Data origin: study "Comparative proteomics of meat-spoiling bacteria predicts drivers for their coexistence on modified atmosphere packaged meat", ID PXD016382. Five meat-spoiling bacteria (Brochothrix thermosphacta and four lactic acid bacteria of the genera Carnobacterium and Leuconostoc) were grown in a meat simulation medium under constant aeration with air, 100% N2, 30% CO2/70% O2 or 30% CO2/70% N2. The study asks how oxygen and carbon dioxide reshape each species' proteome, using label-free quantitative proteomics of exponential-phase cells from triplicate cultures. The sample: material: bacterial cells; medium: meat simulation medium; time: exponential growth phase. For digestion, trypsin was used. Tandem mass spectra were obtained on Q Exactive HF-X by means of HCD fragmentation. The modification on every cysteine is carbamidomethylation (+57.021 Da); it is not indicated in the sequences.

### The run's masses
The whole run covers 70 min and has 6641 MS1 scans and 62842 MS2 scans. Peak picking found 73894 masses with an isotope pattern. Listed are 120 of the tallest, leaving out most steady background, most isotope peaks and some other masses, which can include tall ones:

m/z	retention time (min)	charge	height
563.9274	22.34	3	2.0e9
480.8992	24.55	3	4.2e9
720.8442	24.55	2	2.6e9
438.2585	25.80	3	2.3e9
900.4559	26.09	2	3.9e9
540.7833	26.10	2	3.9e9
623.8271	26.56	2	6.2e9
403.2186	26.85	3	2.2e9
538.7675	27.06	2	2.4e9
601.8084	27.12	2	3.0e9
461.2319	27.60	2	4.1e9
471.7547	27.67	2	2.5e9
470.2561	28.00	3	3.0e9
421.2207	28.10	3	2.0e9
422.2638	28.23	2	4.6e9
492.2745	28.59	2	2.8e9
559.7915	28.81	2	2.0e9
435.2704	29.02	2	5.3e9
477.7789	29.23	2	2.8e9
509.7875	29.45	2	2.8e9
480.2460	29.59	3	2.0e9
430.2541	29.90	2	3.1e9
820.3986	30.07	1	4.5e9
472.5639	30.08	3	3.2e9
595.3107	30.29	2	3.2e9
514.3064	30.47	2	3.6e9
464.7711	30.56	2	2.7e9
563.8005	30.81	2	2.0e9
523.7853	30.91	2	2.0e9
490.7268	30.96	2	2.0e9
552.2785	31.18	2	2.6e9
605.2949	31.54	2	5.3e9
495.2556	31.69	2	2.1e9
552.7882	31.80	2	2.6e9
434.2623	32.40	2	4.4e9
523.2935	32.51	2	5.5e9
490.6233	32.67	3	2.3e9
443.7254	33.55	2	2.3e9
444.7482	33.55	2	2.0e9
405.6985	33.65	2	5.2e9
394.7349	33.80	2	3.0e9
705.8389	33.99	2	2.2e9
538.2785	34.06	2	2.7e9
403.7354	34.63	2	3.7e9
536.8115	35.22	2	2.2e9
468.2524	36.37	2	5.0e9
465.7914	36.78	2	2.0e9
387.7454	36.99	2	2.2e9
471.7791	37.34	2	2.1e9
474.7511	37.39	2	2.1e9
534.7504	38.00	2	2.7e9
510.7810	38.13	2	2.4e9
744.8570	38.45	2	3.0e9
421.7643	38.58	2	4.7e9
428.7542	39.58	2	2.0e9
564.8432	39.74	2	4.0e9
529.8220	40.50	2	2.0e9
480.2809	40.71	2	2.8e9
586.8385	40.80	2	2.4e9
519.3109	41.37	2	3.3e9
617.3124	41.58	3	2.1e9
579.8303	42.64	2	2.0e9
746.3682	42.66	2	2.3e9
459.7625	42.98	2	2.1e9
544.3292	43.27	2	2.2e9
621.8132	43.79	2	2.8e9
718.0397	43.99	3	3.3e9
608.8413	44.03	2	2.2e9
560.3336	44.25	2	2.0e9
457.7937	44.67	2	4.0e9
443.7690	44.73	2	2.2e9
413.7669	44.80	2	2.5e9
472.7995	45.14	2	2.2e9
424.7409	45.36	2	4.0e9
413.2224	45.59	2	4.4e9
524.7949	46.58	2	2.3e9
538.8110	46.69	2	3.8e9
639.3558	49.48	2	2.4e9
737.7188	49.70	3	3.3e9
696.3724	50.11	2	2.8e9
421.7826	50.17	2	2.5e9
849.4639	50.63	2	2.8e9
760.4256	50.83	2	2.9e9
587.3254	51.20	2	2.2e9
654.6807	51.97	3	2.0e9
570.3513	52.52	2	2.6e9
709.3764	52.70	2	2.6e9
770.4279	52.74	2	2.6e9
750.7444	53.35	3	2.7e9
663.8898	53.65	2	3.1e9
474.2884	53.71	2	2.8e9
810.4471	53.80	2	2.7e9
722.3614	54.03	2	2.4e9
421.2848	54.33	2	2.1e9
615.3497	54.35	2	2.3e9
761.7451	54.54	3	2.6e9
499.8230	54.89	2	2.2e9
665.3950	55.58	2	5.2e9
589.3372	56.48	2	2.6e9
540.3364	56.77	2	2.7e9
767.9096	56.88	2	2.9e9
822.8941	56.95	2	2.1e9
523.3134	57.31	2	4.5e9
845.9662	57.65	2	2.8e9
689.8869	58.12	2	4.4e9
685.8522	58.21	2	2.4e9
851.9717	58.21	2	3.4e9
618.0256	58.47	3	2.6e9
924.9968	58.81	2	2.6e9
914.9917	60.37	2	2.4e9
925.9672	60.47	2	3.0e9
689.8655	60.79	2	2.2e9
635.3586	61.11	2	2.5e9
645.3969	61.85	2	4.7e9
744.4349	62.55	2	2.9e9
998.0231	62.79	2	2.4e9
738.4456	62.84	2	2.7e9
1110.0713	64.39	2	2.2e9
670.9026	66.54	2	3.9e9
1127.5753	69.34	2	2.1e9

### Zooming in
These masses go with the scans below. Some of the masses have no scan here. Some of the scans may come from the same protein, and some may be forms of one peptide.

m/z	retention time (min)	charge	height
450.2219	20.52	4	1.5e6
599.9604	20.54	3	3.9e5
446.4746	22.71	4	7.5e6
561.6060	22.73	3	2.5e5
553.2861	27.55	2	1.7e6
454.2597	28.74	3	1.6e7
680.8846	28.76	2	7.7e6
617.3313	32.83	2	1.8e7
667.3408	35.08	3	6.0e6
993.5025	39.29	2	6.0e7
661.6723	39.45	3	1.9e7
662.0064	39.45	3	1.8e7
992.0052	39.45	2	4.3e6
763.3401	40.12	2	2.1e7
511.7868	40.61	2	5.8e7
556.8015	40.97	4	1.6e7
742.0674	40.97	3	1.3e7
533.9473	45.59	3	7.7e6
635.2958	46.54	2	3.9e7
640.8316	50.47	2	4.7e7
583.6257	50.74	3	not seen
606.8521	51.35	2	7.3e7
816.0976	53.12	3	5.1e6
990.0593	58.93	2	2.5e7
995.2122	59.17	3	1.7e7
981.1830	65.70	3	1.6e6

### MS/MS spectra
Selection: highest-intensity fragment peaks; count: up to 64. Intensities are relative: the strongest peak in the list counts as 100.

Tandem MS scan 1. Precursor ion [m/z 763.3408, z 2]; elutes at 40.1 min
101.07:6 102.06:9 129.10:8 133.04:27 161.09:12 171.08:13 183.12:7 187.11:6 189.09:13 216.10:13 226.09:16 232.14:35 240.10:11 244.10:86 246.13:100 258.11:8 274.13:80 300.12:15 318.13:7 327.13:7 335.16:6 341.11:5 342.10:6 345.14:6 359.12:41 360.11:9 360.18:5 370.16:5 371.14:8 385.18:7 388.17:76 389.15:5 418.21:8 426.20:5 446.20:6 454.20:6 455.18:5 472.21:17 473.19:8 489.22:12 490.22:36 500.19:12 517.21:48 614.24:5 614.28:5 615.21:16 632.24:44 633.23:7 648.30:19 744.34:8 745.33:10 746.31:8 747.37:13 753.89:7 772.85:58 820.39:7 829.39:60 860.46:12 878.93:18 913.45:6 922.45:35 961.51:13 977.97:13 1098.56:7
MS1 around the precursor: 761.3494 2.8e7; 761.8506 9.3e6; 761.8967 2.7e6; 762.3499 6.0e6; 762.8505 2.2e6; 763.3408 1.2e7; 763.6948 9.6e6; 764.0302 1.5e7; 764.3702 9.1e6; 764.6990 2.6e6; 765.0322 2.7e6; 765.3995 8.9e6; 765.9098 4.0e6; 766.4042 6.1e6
Matched peaks: -
Matches: no reliable match

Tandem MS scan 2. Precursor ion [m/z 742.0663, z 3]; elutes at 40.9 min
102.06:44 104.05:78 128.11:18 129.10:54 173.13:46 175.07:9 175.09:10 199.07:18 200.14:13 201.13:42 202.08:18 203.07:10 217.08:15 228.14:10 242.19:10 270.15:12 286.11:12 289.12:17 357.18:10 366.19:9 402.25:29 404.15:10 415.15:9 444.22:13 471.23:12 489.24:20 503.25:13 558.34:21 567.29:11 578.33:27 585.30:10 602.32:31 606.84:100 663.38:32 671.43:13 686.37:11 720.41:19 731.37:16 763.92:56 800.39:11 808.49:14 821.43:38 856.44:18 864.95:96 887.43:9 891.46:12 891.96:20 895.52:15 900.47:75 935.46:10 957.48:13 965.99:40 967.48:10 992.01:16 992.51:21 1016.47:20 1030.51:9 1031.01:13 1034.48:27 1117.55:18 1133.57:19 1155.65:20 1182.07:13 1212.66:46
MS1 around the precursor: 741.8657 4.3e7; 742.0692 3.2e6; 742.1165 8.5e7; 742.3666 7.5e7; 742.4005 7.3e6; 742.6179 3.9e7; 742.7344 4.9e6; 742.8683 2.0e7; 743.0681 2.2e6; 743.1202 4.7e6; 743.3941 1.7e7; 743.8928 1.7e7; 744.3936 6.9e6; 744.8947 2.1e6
Matched peaks:
102.06: imm. E
104.05: imm. M
129.10: y1-H2O
242.19: b2
567.29: y11++
686.37: y13-H2O++
935.46: y9
992.01: y18++
992.51: y18++ M+1
1133.57: y11
Matches:
1. IKLETSYQKPTVMSDDAGLK - tentative
Protein: L,D-transpeptidase family protein (RAK27_03105, A0AAW9JY63), if the peptide is right
Looks chimeric with: VTSSNIESSEMASDSNIGPYSHLRPASK/4 at m/z 741.87, with b2 201.13, b5 489.24, y5 558.34, b6 602.32, y6 671.43, b7 731.37, y7 808.49, y8 895.52, b10 1034.48, y10 1155.65, y11 1212.66

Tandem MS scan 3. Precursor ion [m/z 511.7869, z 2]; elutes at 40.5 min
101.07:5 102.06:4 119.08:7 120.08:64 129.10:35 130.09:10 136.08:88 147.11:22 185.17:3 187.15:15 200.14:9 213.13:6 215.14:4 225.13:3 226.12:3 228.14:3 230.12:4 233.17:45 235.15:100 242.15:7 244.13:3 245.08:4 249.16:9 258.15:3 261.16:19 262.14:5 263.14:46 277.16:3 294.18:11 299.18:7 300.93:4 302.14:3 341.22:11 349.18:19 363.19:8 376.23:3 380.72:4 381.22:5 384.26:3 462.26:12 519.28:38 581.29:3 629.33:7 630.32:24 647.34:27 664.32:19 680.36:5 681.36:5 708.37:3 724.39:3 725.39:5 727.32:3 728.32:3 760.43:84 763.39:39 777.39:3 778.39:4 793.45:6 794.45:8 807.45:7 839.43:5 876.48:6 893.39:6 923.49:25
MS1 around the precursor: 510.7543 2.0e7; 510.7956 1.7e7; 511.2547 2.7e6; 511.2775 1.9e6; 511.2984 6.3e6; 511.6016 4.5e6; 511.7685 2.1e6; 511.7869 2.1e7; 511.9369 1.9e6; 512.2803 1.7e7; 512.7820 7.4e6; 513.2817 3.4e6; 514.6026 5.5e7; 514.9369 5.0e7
Matched peaks:
101.07: imm. Q
129.10: y1-H2O
130.09: y1-NH3
136.08: imm. Y
147.11: y1
235.15: a2
242.15: internal LQ
244.13: y2-H2O
249.16: internal YL-CO
258.15: internal GLS
262.14: y2
263.14: b2
277.16: internal YL
299.18: internal LQG
349.18: y3
376.23: b3
380.72: y7++
462.26: y4
519.28: y5
629.33: y6-H2O
630.32: y6-NH3
647.34: y6
760.43: y7
923.49: y8
Matches:
1. VYLQGLSDK - firm
Protein: L,D-transpeptidase family protein (RAK27_03105, A0AAW9JY63)

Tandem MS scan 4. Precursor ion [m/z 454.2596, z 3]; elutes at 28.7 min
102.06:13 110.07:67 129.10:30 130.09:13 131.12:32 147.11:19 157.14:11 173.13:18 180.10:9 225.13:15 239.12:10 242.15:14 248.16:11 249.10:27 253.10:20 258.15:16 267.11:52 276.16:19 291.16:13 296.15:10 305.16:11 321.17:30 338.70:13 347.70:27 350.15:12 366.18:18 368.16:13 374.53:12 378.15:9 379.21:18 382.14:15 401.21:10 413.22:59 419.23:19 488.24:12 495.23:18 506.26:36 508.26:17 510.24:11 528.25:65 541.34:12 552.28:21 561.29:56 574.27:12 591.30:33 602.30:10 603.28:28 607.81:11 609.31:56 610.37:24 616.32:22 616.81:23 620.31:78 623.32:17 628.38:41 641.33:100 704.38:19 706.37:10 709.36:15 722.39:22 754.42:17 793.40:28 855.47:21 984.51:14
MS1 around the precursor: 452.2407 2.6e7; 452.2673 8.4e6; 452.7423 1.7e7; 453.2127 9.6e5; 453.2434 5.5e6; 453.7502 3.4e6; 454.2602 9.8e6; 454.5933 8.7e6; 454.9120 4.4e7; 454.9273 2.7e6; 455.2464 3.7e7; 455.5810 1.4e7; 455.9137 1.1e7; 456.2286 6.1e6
Matched peaks:
102.06: imm. E
129.10: y1-H2O
130.09: y1-NH3
147.11: y1
248.16: y2
419.23: y4
506.26: y5
541.34: b5
602.30: y6-H2O
603.28: y6-NH3
610.37: b6-H2O
620.31: y6
628.38: b6
Matches:
1. KVLAESINSGNTK - firm
Protein: L,D-transpeptidase family protein (RAK27_03105, A0AAW9JY63)
Looks chimeric with: LQHETILDHEK/3 at m/z 454.91, with b2 242.15, y2 276.16, b3 379.21, y3 413.22, b4 508.26, y4 528.25, b5 609.31, y5 641.33, y6 754.42, y7 855.47, y8 984.51

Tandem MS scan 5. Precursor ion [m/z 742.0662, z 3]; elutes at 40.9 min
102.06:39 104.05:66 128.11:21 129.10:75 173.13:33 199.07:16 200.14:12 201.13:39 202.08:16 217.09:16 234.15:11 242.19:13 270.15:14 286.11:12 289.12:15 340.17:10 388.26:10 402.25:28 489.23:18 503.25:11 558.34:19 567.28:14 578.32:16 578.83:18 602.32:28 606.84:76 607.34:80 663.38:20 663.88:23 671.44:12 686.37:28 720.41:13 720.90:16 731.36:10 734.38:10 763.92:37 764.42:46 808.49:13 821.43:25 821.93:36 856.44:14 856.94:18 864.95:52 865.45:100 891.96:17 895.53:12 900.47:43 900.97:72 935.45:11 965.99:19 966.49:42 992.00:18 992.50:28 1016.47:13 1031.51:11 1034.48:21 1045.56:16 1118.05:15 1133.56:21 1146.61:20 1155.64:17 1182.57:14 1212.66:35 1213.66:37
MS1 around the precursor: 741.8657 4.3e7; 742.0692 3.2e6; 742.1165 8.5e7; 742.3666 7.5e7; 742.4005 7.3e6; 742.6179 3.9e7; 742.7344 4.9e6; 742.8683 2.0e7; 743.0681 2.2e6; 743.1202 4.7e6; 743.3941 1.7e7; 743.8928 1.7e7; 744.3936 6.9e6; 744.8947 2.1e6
Matched peaks:
102.06: imm. E
104.05: imm. M
129.10: y1-H2O
234.15: b4-NH3++
242.19: b2
388.26: y4
567.28: y11++
686.37: y13-H2O++
935.45: y9
992.00: y18++
992.50: y18++ M+1
1133.56: y11
Matches:
1. IKLETSYQKPTVMSDDAGLK - tentative
Protein: L,D-transpeptidase family protein (RAK27_03105, A0AAW9JY63), if the peptide is right
Looks chimeric with: VTSSNIESSEMASDSNIGPYSHLRPASK/4 at m/z 741.87, with b2 201.13, b5 489.23, y5 558.34, b6 602.32, b7 731.36, y7 808.49, b10 1034.48, y10 1155.64, y11 1212.66

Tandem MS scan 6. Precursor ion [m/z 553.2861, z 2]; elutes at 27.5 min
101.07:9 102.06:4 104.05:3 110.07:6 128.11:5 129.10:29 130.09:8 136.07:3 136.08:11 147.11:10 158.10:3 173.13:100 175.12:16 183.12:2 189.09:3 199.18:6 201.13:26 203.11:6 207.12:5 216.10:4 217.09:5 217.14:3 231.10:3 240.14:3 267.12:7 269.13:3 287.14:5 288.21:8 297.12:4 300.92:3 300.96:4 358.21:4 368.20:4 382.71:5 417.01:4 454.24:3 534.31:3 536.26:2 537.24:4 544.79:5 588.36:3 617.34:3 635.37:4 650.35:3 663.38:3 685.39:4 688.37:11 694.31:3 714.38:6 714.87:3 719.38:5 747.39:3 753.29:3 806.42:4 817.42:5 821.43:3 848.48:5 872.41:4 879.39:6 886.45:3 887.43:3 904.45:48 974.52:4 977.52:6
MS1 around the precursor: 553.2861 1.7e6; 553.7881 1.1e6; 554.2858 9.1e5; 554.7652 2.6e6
Matched peaks:
102.06: imm. E
129.10: y1-H2O
130.09: y1-NH3
147.11: y1
173.13: a2
183.12: b2-H2O
189.09: internal SE-CO
201.13: b2
217.09: internal SE
617.34: y5
688.37: y6
817.42: y7
887.43: y8-NH3
904.45: y8
Matches:
1. TVSEANNELK picked at isotope +1 - fair
Protein: L,D-transpeptidase family protein (RAK27_03105, A0AAW9JY63), if the peptide is right

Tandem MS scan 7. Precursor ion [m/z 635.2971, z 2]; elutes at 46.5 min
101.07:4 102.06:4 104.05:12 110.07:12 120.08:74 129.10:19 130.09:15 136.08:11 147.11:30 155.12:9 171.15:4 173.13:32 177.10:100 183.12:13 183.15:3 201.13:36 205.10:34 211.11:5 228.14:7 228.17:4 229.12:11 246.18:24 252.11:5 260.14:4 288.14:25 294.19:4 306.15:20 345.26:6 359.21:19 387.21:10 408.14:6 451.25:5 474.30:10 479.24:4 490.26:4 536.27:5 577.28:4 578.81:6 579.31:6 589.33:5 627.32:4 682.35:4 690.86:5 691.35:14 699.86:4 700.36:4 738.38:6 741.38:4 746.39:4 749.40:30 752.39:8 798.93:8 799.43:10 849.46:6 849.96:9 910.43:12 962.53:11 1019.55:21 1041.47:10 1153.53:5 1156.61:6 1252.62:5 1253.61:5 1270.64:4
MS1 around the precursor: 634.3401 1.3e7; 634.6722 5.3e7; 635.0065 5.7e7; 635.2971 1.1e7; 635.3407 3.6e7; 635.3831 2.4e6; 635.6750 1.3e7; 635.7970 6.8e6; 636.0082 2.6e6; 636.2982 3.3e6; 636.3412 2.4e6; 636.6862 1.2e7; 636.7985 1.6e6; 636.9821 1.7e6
Matched peaks:
102.06: a1
104.05: imm. M
120.08: imm. F
129.10: y1-H2O
130.09: y1-NH3
147.11: y1
201.13: a2
211.11: b2-H2O
229.12: b2
490.26: y4
738.38: y6
910.43: y8
1041.47: y9
Matches:
1. EVMGDTFDLDK - firm
Protein: L,D-transpeptidase family protein (RAK27_03105, A0AAW9JY63)
Looks chimeric with: GFTVVQNHGPIYDEVVK/3 at m/z 634.67, with b2 205.10, y2 246.18, b3 306.15, y3 345.26, y4 474.30, y5 589.33, y6 752.39, y8 962.53, y9 1019.55, y10 1156.61

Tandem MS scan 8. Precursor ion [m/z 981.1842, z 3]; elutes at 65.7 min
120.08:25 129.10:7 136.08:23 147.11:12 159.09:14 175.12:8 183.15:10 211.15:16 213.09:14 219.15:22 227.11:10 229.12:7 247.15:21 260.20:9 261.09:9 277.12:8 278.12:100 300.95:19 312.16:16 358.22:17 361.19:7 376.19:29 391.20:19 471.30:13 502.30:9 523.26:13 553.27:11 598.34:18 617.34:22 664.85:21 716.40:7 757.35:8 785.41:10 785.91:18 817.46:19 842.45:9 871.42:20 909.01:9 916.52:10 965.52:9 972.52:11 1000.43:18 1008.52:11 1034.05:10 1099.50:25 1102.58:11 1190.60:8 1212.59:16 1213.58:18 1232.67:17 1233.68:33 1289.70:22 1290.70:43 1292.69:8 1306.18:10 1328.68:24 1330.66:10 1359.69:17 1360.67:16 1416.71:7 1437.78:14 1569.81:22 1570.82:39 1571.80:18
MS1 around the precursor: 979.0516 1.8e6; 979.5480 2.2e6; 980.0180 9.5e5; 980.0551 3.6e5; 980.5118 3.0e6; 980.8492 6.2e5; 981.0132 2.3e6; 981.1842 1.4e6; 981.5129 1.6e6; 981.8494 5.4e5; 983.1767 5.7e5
Matched peaks:
129.10: y1-H2O
147.11: y1
159.09: imm. W
213.09: b2-H2O
312.16: b3-H2O
502.30: y5
664.85: y13++
716.40: y7
916.52: y9
1102.58: y11
1328.68: y13
Matches:
1. ETVPPATLLSWLSESPEGEVTVDQAGVK picked at isotope +2 - tentative
Protein: L,D-transpeptidase family protein (RAK27_03105, A0AAW9JY63), if the peptide is right

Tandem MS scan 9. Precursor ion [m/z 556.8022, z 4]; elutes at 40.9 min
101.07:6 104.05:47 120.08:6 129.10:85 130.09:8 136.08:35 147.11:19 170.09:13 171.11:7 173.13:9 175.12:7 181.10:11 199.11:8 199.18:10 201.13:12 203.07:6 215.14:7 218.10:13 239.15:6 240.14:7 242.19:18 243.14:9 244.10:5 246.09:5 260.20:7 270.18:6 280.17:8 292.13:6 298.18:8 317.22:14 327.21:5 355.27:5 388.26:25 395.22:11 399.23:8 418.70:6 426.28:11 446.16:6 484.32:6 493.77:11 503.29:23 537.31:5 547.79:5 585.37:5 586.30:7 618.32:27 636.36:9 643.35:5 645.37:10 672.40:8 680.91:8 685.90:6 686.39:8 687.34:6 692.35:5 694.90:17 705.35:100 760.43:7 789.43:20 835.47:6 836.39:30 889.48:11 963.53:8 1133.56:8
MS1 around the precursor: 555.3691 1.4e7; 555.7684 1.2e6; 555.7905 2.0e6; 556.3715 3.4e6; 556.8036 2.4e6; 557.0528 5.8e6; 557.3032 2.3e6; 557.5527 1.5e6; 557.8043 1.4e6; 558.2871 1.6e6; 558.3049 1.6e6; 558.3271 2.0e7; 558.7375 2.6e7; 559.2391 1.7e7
Matched peaks:
101.07: imm. Q
104.05: imm. M
129.10: y1-H2O
130.09: y1-NH3
136.08: imm. Y
147.11: y1
171.11: internal GL
173.13: internal TV-CO
181.10: internal PT-H2O
199.11: internal PT
201.13: internal TV
203.07: internal SD
215.14: internal LE-CO
242.19: b2
243.14: internal LE
244.10: internal DAG
260.20: y2
280.17: internal PTV-H2O
292.13: internal YQ
298.18: internal PTV
317.22: y3
327.21: internal KPT
355.27: b3
388.26: y4
418.70: y8++
426.28: internal KPTV
484.32: b4
503.29: y5
537.31: b9-H2O++
585.37: b5
618.32: y6
636.36: b11-H2O++
645.37: b11++
672.40: b6
685.90: b12-H2O++
686.39: b12-NH3++
687.34: y7-H2O
694.90: b12++
705.35: y7
835.47: b7
836.39: y8
963.53: b8
1133.56: y11
Matches:
1. IKLETSYQKPTVMSDDAGLK - firm
Protein: L,D-transpeptidase family protein (RAK27_03105, A0AAW9JY63)

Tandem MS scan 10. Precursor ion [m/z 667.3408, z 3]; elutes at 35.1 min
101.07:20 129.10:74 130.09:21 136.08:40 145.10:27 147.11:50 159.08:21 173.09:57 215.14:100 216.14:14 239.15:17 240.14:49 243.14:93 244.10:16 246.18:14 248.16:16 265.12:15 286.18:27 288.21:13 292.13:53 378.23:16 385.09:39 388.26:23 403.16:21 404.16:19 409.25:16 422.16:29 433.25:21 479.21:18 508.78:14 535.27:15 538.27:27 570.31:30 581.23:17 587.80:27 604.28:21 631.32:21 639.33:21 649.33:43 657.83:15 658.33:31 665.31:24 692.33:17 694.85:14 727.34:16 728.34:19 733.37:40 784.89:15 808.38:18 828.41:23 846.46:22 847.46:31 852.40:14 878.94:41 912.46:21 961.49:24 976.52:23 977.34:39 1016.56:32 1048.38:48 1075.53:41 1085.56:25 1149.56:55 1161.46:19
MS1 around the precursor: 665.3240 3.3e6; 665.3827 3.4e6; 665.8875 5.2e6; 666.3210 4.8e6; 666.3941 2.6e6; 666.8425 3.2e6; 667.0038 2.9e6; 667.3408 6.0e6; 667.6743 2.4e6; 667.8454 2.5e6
Matched peaks:
101.07: imm. Q
129.10: y1-H2O
130.09: y1-NH3
136.08: imm. Y
147.11: y1
215.14: a2
243.14: b2
244.10: internal DAG
388.26: y4
639.33: y12++
694.85: y13-NH3++
784.89: y14++
828.41: y15++
852.40: y8
878.94: y16++
1085.56: y11-CH4SO
1149.56: y11
Matches:
1. LETSYQKPTVM(+15.99)SDDAGLK picked at isotope +1 - good
Protein: L,D-transpeptidase family protein (RAK27_03105, A0AAW9JY63)

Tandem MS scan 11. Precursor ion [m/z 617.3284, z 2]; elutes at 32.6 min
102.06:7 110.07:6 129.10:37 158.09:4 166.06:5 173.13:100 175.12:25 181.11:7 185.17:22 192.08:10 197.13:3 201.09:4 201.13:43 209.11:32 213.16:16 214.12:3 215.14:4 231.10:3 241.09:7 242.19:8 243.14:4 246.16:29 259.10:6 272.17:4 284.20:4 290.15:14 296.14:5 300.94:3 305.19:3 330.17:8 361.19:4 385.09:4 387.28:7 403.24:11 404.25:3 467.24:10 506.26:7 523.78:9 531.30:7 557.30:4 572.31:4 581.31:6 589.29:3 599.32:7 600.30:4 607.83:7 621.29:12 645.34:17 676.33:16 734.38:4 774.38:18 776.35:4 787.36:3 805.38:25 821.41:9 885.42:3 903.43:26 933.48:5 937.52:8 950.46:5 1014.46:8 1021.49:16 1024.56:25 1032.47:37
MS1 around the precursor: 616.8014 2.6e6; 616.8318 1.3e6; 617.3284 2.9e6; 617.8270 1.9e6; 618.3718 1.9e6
Matched peaks:
102.06: imm. E
129.10: y1-H2O
185.17: a2
213.16: b2
284.20: b3
506.26: y5
621.29: y6
734.38: y7
821.41: y8
950.46: y9
1021.49: y10
Matches:
1. VLAESIN(+0.98)SGNTK - good
Protein: L,D-transpeptidase family protein (RAK27_03105, A0AAW9JY63)

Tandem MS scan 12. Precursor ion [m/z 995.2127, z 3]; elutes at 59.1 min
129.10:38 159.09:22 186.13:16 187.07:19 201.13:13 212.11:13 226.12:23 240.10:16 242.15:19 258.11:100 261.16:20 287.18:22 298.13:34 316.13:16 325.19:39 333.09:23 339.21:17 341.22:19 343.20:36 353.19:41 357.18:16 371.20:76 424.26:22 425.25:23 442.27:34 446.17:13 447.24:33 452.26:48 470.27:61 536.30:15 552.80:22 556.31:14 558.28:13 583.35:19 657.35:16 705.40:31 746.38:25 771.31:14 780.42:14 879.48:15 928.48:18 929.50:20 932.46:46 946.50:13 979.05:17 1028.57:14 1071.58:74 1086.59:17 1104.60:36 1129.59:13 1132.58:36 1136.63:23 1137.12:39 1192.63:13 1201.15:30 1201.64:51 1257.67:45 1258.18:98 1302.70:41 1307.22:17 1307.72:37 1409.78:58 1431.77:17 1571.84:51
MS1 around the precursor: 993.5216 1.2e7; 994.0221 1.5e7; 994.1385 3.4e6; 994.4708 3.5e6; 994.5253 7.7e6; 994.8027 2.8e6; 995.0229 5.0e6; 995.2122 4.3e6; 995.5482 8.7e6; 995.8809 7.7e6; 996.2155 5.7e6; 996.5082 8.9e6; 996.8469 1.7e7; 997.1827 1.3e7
Matched peaks:
129.10: y1-H2O
159.09: imm. W
186.13: internal GK
187.07: b2
201.13: internal VT
226.12: internal PAG
240.10: b3-H2O
242.15: internal GAL
258.11: b3
261.16: y2
287.18: internal TGK
325.19: internal PAGV
341.22: internal GALV
343.20: a4
353.19: b4-H2O
371.20: b4
442.27: a5
447.24: y3
452.26: b5-H2O
470.27: b5
552.80: y10++
583.35: b6
780.42: y6
879.48: y7
928.48: b9
929.50: y18++
979.05: y19++
1028.57: y20++
1086.59: y10-H2O
1104.60: y10
1136.63: y22++
1192.63: y23-NH3++
1201.15: y23++
1257.67: y24++
1258.18: y24++ M+1
1302.70: y12
1307.22: y25++
1307.72: y25++ M+1
1571.84: y15
Matches:
1. EGALVLETDVVTGKPATPTPAGVFSVWNK - firm
Protein: L,D-transpeptidase family protein (RAK27_03105, A0AAW9JY63)

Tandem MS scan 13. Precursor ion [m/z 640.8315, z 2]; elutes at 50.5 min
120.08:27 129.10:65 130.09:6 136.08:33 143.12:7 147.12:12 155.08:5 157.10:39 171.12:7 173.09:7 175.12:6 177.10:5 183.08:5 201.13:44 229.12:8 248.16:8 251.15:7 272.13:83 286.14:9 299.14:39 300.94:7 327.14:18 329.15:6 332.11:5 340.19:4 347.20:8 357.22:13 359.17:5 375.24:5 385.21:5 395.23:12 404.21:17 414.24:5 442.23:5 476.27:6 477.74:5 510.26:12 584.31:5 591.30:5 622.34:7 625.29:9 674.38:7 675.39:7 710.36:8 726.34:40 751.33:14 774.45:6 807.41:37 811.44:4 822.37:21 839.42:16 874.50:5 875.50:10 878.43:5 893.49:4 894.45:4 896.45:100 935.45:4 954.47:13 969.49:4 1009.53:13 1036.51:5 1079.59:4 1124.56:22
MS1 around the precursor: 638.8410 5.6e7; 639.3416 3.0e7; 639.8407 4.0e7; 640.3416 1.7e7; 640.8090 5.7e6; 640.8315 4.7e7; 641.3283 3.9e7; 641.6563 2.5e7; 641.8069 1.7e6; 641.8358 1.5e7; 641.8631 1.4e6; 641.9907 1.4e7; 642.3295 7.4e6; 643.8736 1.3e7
Matched peaks:
120.08: imm. F
129.10: a2
130.09: y1-NH3
143.12: internal IG-CO
147.12: y1
157.10: b2
171.12: internal IG
201.13: internal DI-CO
229.12: internal DI
248.16: y2
272.13: b3
286.14: internal DIG
332.11: internal TDD
357.22: a4
385.21: b4
395.23: y3
510.26: y4
625.29: y5
726.34: y6
839.42: y7
878.43: y8-H2O
896.45: y8
1009.53: y9
1124.56: y10
Matches:
1. GVDIGITDDFTK - firm
Protein: L,D-transpeptidase family protein (RAK27_03105, A0AAW9JY63)
Looks chimeric with: LHIGNSYTTIACDVMAR/3 at m/z 641.32, with y1 175.12, b2 251.15, y4 476.27, y5 591.30, b6 622.34, y6 751.33, y7 822.37, y9 1036.51

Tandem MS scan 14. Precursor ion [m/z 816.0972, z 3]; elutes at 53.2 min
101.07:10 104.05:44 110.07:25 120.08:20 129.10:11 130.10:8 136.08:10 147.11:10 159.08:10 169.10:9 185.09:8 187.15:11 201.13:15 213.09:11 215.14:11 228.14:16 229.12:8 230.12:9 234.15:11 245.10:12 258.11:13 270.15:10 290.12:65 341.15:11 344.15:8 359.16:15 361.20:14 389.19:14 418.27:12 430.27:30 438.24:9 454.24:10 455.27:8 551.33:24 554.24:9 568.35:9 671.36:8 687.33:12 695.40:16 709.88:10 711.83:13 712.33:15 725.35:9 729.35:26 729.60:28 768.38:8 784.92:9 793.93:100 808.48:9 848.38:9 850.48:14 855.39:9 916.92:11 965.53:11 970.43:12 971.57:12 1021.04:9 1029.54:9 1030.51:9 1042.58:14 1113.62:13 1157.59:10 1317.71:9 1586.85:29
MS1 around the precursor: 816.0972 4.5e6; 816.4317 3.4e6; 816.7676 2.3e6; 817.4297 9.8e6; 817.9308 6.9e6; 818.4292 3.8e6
Matched peaks:
101.07: imm. Q
104.05: imm. M
110.07: imm. H
120.08: imm. F
129.10: y1-H2O
136.08: imm. Y
147.11: y1
159.08: b2
169.10: internal PA
187.15: internal TI-CO
215.14: internal TI
228.14: internal VQ
230.12: internal ATG
234.15: y2
258.11: internal QE
270.15: internal PAT
290.12: b3
341.15: internal QET-H2O
359.16: internal QET
361.20: a4
389.19: b4
430.27: y4
695.40: y6
709.88: y13++
784.92: y15-H2O++
793.93: y15++
808.48: y7
850.48: y16++
965.53: y18++
1021.04: y19-NH3++
1029.54: y19++
1042.58: y9
1113.62: y10
1317.71: y12
1586.85: y15
Matches:
1. TGMVQETIPATGFAAYIHQPVSK - firm
Protein: CAP-associated domain-containing protein (RAK27_16810, A0AAW9K3F6)

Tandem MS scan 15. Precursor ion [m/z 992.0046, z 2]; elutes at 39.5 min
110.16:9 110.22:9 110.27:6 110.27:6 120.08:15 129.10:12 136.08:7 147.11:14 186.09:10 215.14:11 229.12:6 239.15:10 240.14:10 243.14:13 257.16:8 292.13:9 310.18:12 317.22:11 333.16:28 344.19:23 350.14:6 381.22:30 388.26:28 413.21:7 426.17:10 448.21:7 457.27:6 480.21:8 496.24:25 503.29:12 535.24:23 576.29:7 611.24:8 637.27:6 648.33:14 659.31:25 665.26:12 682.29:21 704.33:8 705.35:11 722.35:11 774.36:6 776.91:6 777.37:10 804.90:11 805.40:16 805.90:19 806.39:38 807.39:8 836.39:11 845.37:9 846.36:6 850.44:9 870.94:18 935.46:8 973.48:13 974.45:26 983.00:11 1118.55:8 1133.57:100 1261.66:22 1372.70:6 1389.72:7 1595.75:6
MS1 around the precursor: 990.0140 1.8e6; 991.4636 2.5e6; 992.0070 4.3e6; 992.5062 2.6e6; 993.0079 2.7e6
Against scan 9, this peptide measures about 241.19 Da lighter. Recurring here: scan 9's y1, y3, y4, y5, y7, y8 and y11. Shifted by that mass: scan 9's b4 to 243.14 (b2 here), b5 to 344.19 (b3 here), b8 to 722.35 (b6 here).
Matched peaks:
129.10: y1-H2O
136.08: imm. Y
147.11: y1
215.14: a2
243.14: b2
317.22: y3
344.19: b3
388.26: y4
413.21: b4-H2O
480.21: internal TSYQ
503.29: y5
704.33: b6-H2O
705.35: y7
722.35: b6
776.91: y14++
836.39: y8
850.44: b7
870.94: y16++
935.46: y9
983.00: p-H2O++
1133.57: y11
1261.66: y12
1372.70: y13-NH3
1389.72: y13
1595.75: b14
Matches:
1. LETSYQKPTVMSDDAGLK - firm
Protein: L,D-transpeptidase family protein (RAK27_03105, A0AAW9JY63)

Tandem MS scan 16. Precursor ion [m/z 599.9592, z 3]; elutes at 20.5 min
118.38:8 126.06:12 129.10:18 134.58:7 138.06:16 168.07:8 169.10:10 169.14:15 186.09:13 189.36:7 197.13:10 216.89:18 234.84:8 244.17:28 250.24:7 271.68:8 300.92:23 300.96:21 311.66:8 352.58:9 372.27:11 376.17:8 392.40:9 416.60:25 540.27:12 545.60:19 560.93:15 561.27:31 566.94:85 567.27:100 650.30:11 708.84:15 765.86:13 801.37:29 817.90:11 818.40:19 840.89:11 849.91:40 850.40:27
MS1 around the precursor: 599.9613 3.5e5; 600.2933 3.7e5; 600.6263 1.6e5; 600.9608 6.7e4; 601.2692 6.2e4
Matched peaks:
129.10: y1-H2O
169.14: a2
197.13: b2
244.17: y2
372.27: y3
566.94: y15+++
567.27: y15+++ M+1
708.84: y12++
765.86: y13++
801.37: y14++
817.90: y15-CH4SO++
818.40: y15-CH4SO++ M+1
840.89: y15-H2O++
849.91: y15++
Matches:
1. VPANTHETGQEM(+15.99)DKPK - good
Protein: CAP-associated domain-containing protein (RAK27_16810, A0AAW9K3F6)

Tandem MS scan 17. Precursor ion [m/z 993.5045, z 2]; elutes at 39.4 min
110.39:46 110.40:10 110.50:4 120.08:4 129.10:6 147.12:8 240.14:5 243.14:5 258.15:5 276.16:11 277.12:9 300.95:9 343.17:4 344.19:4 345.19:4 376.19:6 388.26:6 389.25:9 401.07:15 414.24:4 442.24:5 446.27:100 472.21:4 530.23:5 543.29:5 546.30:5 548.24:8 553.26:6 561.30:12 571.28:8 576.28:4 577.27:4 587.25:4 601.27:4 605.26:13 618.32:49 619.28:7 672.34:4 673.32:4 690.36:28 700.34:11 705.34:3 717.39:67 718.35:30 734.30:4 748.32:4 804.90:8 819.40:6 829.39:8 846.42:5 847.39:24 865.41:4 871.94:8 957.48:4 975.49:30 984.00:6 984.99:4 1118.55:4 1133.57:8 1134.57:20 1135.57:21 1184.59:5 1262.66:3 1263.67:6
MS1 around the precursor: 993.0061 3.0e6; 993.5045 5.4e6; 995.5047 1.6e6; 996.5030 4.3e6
Matched peaks:
129.10: y1-H2O
147.12: y1
243.14: b2
344.19: b3
388.26: y4
576.28: b5-H2O
577.27: b5-H2O M+1
618.32: y6
1133.57: y11
1134.57: y11 M+1
1135.57: y11 M+2
Matches:
1. LETSYQKPTVMSDDAGLK picked at isotope +3 - tentative
2. LETSYQ(+0.98)KPTVMSDDAGLK picked at isotope +2 - speculative
A deamidated peptide is hard to tell from a heavier isotope of the unmodified one.
Protein: L,D-transpeptidase family protein (RAK27_03105, A0AAW9JY63), if the peptide is right

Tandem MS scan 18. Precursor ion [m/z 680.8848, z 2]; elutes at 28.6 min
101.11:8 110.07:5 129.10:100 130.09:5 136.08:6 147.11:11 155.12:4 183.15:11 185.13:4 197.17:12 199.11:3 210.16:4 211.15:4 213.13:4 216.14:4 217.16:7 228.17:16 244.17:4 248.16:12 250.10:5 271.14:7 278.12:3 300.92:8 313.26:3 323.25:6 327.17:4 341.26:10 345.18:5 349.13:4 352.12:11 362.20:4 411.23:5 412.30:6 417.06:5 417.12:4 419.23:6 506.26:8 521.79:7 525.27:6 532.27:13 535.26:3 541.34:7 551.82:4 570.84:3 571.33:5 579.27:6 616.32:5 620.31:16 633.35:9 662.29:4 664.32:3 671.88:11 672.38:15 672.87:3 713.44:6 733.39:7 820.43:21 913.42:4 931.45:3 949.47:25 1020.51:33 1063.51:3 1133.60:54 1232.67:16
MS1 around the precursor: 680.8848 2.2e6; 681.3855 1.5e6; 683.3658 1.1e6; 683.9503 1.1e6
Same neutral mass as scan 4, at another charge and at about the same time. The peaks in common include that scan's b5, y1, y2, y4, y5 and y6.
Matched peaks:
101.11: a1
129.10: y1-H2O
130.09: y1-NH3
147.11: y1
185.13: internal LA
210.16: b2-H2O
211.15: b2-NH3
228.17: b2
248.16: y2
313.26: a3
323.25: b3-H2O
341.26: b3
345.18: y3-NH3
362.20: y3
412.30: b4
419.23: y4
506.26: y5
541.34: b5
620.31: y6
671.88: p-H2O++
672.38: p-NH3++
733.39: y7
820.43: y8
949.47: y9
1020.51: y10
1133.60: y11
1232.67: y12
Matches:
1. KVLAESINSGNTK - firm
Protein: L,D-transpeptidase family protein (RAK27_03105, A0AAW9JY63)

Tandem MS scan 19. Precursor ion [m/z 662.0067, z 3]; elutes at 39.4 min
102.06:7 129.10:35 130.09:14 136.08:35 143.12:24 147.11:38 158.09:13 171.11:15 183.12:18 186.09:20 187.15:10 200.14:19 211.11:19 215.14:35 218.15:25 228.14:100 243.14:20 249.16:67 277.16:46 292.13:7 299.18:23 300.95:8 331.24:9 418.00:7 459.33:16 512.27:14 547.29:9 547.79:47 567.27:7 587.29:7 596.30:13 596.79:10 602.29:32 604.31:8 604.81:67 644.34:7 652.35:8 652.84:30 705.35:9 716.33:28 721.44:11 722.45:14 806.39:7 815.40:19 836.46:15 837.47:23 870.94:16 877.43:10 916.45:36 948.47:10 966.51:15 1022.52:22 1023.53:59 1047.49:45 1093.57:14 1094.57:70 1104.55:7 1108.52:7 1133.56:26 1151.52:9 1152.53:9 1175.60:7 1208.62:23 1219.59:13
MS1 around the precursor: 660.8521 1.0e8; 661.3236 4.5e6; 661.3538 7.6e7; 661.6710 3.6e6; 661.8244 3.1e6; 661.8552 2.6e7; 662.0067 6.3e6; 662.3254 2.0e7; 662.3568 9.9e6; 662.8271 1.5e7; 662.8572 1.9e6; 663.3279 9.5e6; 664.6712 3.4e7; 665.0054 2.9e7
Matched peaks:
102.06: imm. E
129.10: y1-H2O
130.09: y1-NH3
136.08: imm. Y
147.11: y1
215.14: a2
243.14: b2
705.35: y7
870.94: y16++
1133.56: y11
Matches:
1. LETSYQKPTVMSDDAGLK picked at isotope +1 - tentative
Protein: L,D-transpeptidase family protein (RAK27_03105, A0AAW9JY63), if the peptide is right

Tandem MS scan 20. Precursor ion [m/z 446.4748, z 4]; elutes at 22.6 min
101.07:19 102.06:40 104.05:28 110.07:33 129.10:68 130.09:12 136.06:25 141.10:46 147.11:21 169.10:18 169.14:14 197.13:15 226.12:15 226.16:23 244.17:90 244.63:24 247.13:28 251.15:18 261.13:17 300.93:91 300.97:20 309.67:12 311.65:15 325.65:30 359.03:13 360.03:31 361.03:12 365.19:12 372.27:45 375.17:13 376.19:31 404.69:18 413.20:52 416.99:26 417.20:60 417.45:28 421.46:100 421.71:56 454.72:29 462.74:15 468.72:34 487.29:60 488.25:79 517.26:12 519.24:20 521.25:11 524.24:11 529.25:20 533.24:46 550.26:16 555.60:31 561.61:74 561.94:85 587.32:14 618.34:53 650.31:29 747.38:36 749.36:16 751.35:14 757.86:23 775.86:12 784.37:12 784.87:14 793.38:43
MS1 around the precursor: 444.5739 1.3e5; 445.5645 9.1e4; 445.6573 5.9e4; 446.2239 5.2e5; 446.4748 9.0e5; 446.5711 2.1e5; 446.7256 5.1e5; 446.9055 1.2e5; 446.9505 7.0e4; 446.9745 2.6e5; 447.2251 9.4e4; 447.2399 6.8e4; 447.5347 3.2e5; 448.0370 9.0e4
Matched peaks:
101.07: imm. Q
102.06: imm. E
104.05: imm. M
110.07: imm. H
129.10: y1-H2O
130.09: y1-NH3
147.11: y1
169.14: a2
197.13: b2
226.16: y2-H2O
244.17: y2
309.67: y5++
365.19: b4-NH3
372.27: y3
375.17: internal MDK
417.20: b8-NH3++
421.46: y15++++
421.71: y15++++ M+1
487.29: y4
517.26: y9++
521.25: internal PANTH
529.25: y14+++
561.61: y15+++
561.94: y15+++ M+1
618.34: y5
650.31: y11++
747.38: y6
749.36: b7
757.86: y13++
784.37: y14-H2O++
784.87: y14-NH3++
793.38: y14++
Matches:
1. VPANTHETGQEMDKPK picked at isotope +1 - firm
Protein: CAP-associated domain-containing protein (RAK27_16810, A0AAW9K3F6)

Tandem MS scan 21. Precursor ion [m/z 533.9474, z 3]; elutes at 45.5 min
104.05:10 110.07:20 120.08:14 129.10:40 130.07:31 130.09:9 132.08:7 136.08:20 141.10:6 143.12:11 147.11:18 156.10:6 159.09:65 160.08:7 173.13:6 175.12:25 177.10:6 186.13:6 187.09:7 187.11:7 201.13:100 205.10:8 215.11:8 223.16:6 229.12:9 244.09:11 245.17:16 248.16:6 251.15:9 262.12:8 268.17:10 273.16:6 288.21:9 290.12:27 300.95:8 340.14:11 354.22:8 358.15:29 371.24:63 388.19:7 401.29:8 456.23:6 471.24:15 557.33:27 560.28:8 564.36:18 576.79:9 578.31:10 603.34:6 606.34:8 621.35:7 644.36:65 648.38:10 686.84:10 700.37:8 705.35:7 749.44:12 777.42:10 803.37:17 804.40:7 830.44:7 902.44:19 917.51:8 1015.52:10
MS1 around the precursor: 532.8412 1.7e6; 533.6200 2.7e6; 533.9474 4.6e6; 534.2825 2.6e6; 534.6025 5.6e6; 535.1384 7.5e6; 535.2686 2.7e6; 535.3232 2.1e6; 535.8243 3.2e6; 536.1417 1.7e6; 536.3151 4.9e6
Matched peaks:
159.09: imm. W
175.12: y1
186.13: y3++
354.22: y3-NH3
358.15: internal NGW
371.24: y3
557.33: y4
644.36: y5
830.44: y6
Matches:
1. LKNDQNGWSWPVR - good
Protein: L,D-transpeptidase family protein (RAK27_03105, A0AAW9JY63)

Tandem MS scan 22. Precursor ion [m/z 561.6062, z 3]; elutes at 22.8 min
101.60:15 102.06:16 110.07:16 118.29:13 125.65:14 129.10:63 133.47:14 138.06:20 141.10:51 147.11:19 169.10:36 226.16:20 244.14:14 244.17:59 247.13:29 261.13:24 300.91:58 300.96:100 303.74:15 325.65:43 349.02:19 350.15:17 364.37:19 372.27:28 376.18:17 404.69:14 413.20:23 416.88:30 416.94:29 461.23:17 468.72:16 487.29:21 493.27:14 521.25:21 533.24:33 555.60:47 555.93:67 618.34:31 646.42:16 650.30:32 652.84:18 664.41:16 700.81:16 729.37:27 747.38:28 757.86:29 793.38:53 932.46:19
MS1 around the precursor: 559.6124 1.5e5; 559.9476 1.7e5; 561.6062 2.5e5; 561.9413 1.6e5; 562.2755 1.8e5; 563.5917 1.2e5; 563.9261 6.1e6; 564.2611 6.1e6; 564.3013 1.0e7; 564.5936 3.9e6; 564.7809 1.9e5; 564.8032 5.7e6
Matched peaks:
102.06: imm. E
110.07: imm. H
129.10: y1-H2O
141.10: a2
147.11: y1
169.10: b2
226.16: y2-H2O
244.17: y2
261.13: b5++
325.65: b6++
372.27: y3
376.18: b7++
404.69: b8++
468.72: b9++
487.29: y4
521.25: b5
533.24: b10++
555.60: p-H2O+++
555.93: p-NH3+++
618.34: y5
650.30: y11++
729.37: y6-H2O
747.38: y6
757.86: y13++
793.38: y14++
932.46: y8
Matches:
1. PANTHETGQEMDKPK - firm
Protein: CAP-associated domain-containing protein (RAK27_16810, A0AAW9K3F6)

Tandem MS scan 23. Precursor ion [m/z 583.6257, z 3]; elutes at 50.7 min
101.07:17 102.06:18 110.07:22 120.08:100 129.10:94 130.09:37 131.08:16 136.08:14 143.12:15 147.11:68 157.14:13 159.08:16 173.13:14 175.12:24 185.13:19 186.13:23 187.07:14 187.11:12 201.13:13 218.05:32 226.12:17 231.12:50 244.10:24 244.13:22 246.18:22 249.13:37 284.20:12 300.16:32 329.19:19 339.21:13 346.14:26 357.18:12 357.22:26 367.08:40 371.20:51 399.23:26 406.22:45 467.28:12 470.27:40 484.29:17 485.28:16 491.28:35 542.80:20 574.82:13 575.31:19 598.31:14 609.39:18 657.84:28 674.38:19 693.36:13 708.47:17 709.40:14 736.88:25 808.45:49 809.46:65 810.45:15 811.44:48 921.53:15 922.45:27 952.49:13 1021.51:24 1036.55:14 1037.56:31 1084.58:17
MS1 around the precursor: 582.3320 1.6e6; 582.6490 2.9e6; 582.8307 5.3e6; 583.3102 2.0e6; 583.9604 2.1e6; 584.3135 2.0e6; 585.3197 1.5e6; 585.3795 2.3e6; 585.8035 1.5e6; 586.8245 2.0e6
Matched peaks:
102.06: a1
120.08: imm. F
129.10: y1-H2O
130.09: y1-NH3
147.11: y1
249.13: a2
346.14: b3-H2O
485.28: y8++
542.80: y9++
598.31: y10-H2O++
657.84: y11++
693.36: y12++
736.88: y13++
1084.58: y9
Matches:
1. EFSATEN(+0.98)GKELFTFK - good
Protein: L,D-transpeptidase family protein (RAK27_03105, A0AAW9JY63)

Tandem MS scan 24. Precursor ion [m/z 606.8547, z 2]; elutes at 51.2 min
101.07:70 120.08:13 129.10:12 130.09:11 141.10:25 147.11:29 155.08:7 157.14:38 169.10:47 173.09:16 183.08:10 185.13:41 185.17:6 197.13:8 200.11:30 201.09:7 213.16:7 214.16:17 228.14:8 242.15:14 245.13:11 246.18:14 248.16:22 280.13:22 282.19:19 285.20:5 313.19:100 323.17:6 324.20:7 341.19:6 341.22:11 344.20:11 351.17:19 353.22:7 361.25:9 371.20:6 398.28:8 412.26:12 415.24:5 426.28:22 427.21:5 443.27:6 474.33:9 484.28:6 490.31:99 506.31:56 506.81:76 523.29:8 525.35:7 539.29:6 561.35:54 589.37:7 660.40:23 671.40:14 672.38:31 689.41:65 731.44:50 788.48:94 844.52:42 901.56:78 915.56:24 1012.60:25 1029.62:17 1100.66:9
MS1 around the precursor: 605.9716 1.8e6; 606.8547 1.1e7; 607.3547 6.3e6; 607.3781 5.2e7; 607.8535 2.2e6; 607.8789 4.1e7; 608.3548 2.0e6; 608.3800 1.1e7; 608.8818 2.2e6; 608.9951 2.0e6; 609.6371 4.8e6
Matched peaks:
129.10: y1-H2O
130.09: y1-NH3
147.11: y1
173.09: a2
183.08: b2-H2O
201.09: b2
248.16: y2
280.13: b3-H2O
282.19: internal PAL
351.17: b4-H2O
353.22: internal APAL
361.25: y3
371.20: internal LAAD
474.33: y4
506.81: y10++
539.29: internal PALAAD
589.37: y5
660.40: y6
731.44: y7
844.52: y8
915.56: y9
Matches:
1. EAPALAADILTK - firm
Protein: L,D-transpeptidase family protein (RAK27_03105, A0AAW9JY63)
Looks chimeric with: LAQLVQAPFVK/2 at m/z 607.38, with b2 185.13, y2 246.18, b3 313.19, b4 426.28, y4 490.31, y5 561.35, y6 689.41, y7 788.48, y8 901.56, y9 1029.62, y10 1100.66

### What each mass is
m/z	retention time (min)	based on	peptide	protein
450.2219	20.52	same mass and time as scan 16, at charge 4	VPANTHETGQEM(+15.99)DKPK	CAP-associated domain-containing protein (A0AAW9K3F6)
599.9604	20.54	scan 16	VPANTHETGQEM(+15.99)DKPK	CAP-associated domain-containing protein (A0AAW9K3F6)
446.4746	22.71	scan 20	VPANTHETGQEMDKPK picked at isotope +1	CAP-associated domain-containing protein (A0AAW9K3F6)
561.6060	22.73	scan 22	PANTHETGQEMDKPK	CAP-associated domain-containing protein (A0AAW9K3F6)
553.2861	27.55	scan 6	TVSEANNELK picked at isotope +1 (uncertain)	L,D-transpeptidase family protein (A0AAW9JY63), if the peptide is right
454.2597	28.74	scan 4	KVLAESINSGNTK	L,D-transpeptidase family protein (A0AAW9JY63)
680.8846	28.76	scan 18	KVLAESINSGNTK	L,D-transpeptidase family protein (A0AAW9JY63)
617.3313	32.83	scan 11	VLAESIN(+0.98)SGNTK	L,D-transpeptidase family protein (A0AAW9JY63)
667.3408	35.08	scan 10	LETSYQKPTVM(+15.99)SDDAGLK picked at isotope +1	L,D-transpeptidase family protein (A0AAW9JY63)
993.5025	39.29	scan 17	LETSYQKPTVMSDDAGLK picked at isotope +3 (only a guess)	L,D-transpeptidase family protein (A0AAW9JY63), if the peptide is right
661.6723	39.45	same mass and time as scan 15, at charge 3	LETSYQKPTVMSDDAGLK	L,D-transpeptidase family protein (A0AAW9JY63)
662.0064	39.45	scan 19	LETSYQKPTVMSDDAGLK picked at isotope +1 (uncertain)	L,D-transpeptidase family protein (A0AAW9JY63), if the peptide is right
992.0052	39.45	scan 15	LETSYQKPTVMSDDAGLK	L,D-transpeptidase family protein (A0AAW9JY63)
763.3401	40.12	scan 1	unknown	-
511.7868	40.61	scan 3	VYLQGLSDK	L,D-transpeptidase family protein (A0AAW9JY63)
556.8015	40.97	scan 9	IKLETSYQKPTVMSDDAGLK	L,D-transpeptidase family protein (A0AAW9JY63)
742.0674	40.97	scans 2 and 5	IKLETSYQKPTVMSDDAGLK (uncertain)	L,D-transpeptidase family protein (A0AAW9JY63), if the peptide is right
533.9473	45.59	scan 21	LKNDQNGWSWPVR	L,D-transpeptidase family protein (A0AAW9JY63)
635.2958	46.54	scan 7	EVMGDTFDLDK	L,D-transpeptidase family protein (A0AAW9JY63)
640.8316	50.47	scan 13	GVDIGITDDFTK	L,D-transpeptidase family protein (A0AAW9JY63)
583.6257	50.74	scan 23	EFSATEN(+0.98)GKELFTFK	L,D-transpeptidase family protein (A0AAW9JY63)
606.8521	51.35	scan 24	EAPALAADILTK	L,D-transpeptidase family protein (A0AAW9JY63)
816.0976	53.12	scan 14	TGMVQETIPATGFAAYIHQPVSK	CAP-associated domain-containing protein (A0AAW9K3F6)
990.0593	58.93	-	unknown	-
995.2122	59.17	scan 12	EGALVLETDVVTGKPATPTPAGVFSVWNK	L,D-transpeptidase family protein (A0AAW9JY63)
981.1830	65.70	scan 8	ETVPPATLLSWLSESPEGEVTVDQAGVK picked at isotope +2 (uncertain)	L,D-transpeptidase family protein (A0AAW9JY63), if the peptide is right

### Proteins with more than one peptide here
- Scans 3, 4, 7, 9, 10, 11, 12, 13, 15, 18, 21, 23 and 24: 11 peptides of L,D-transpeptidase family protein (RAK27_03105, A0AAW9JY63). These scans cover residues 64-90, 95-107, 162-172, 175-207, 258-266, 300-311 and 349-377 of its 451 residues. Scans 2, 5, 6, 8, 17 and 19 may belong here too.
- Scans 14, 16, 20 and 22: 3 peptides of CAP-associated domain-containing protein (RAK27_16810, A0AAW9K3F6). These scans cover residues 38-76 of its 359 residues.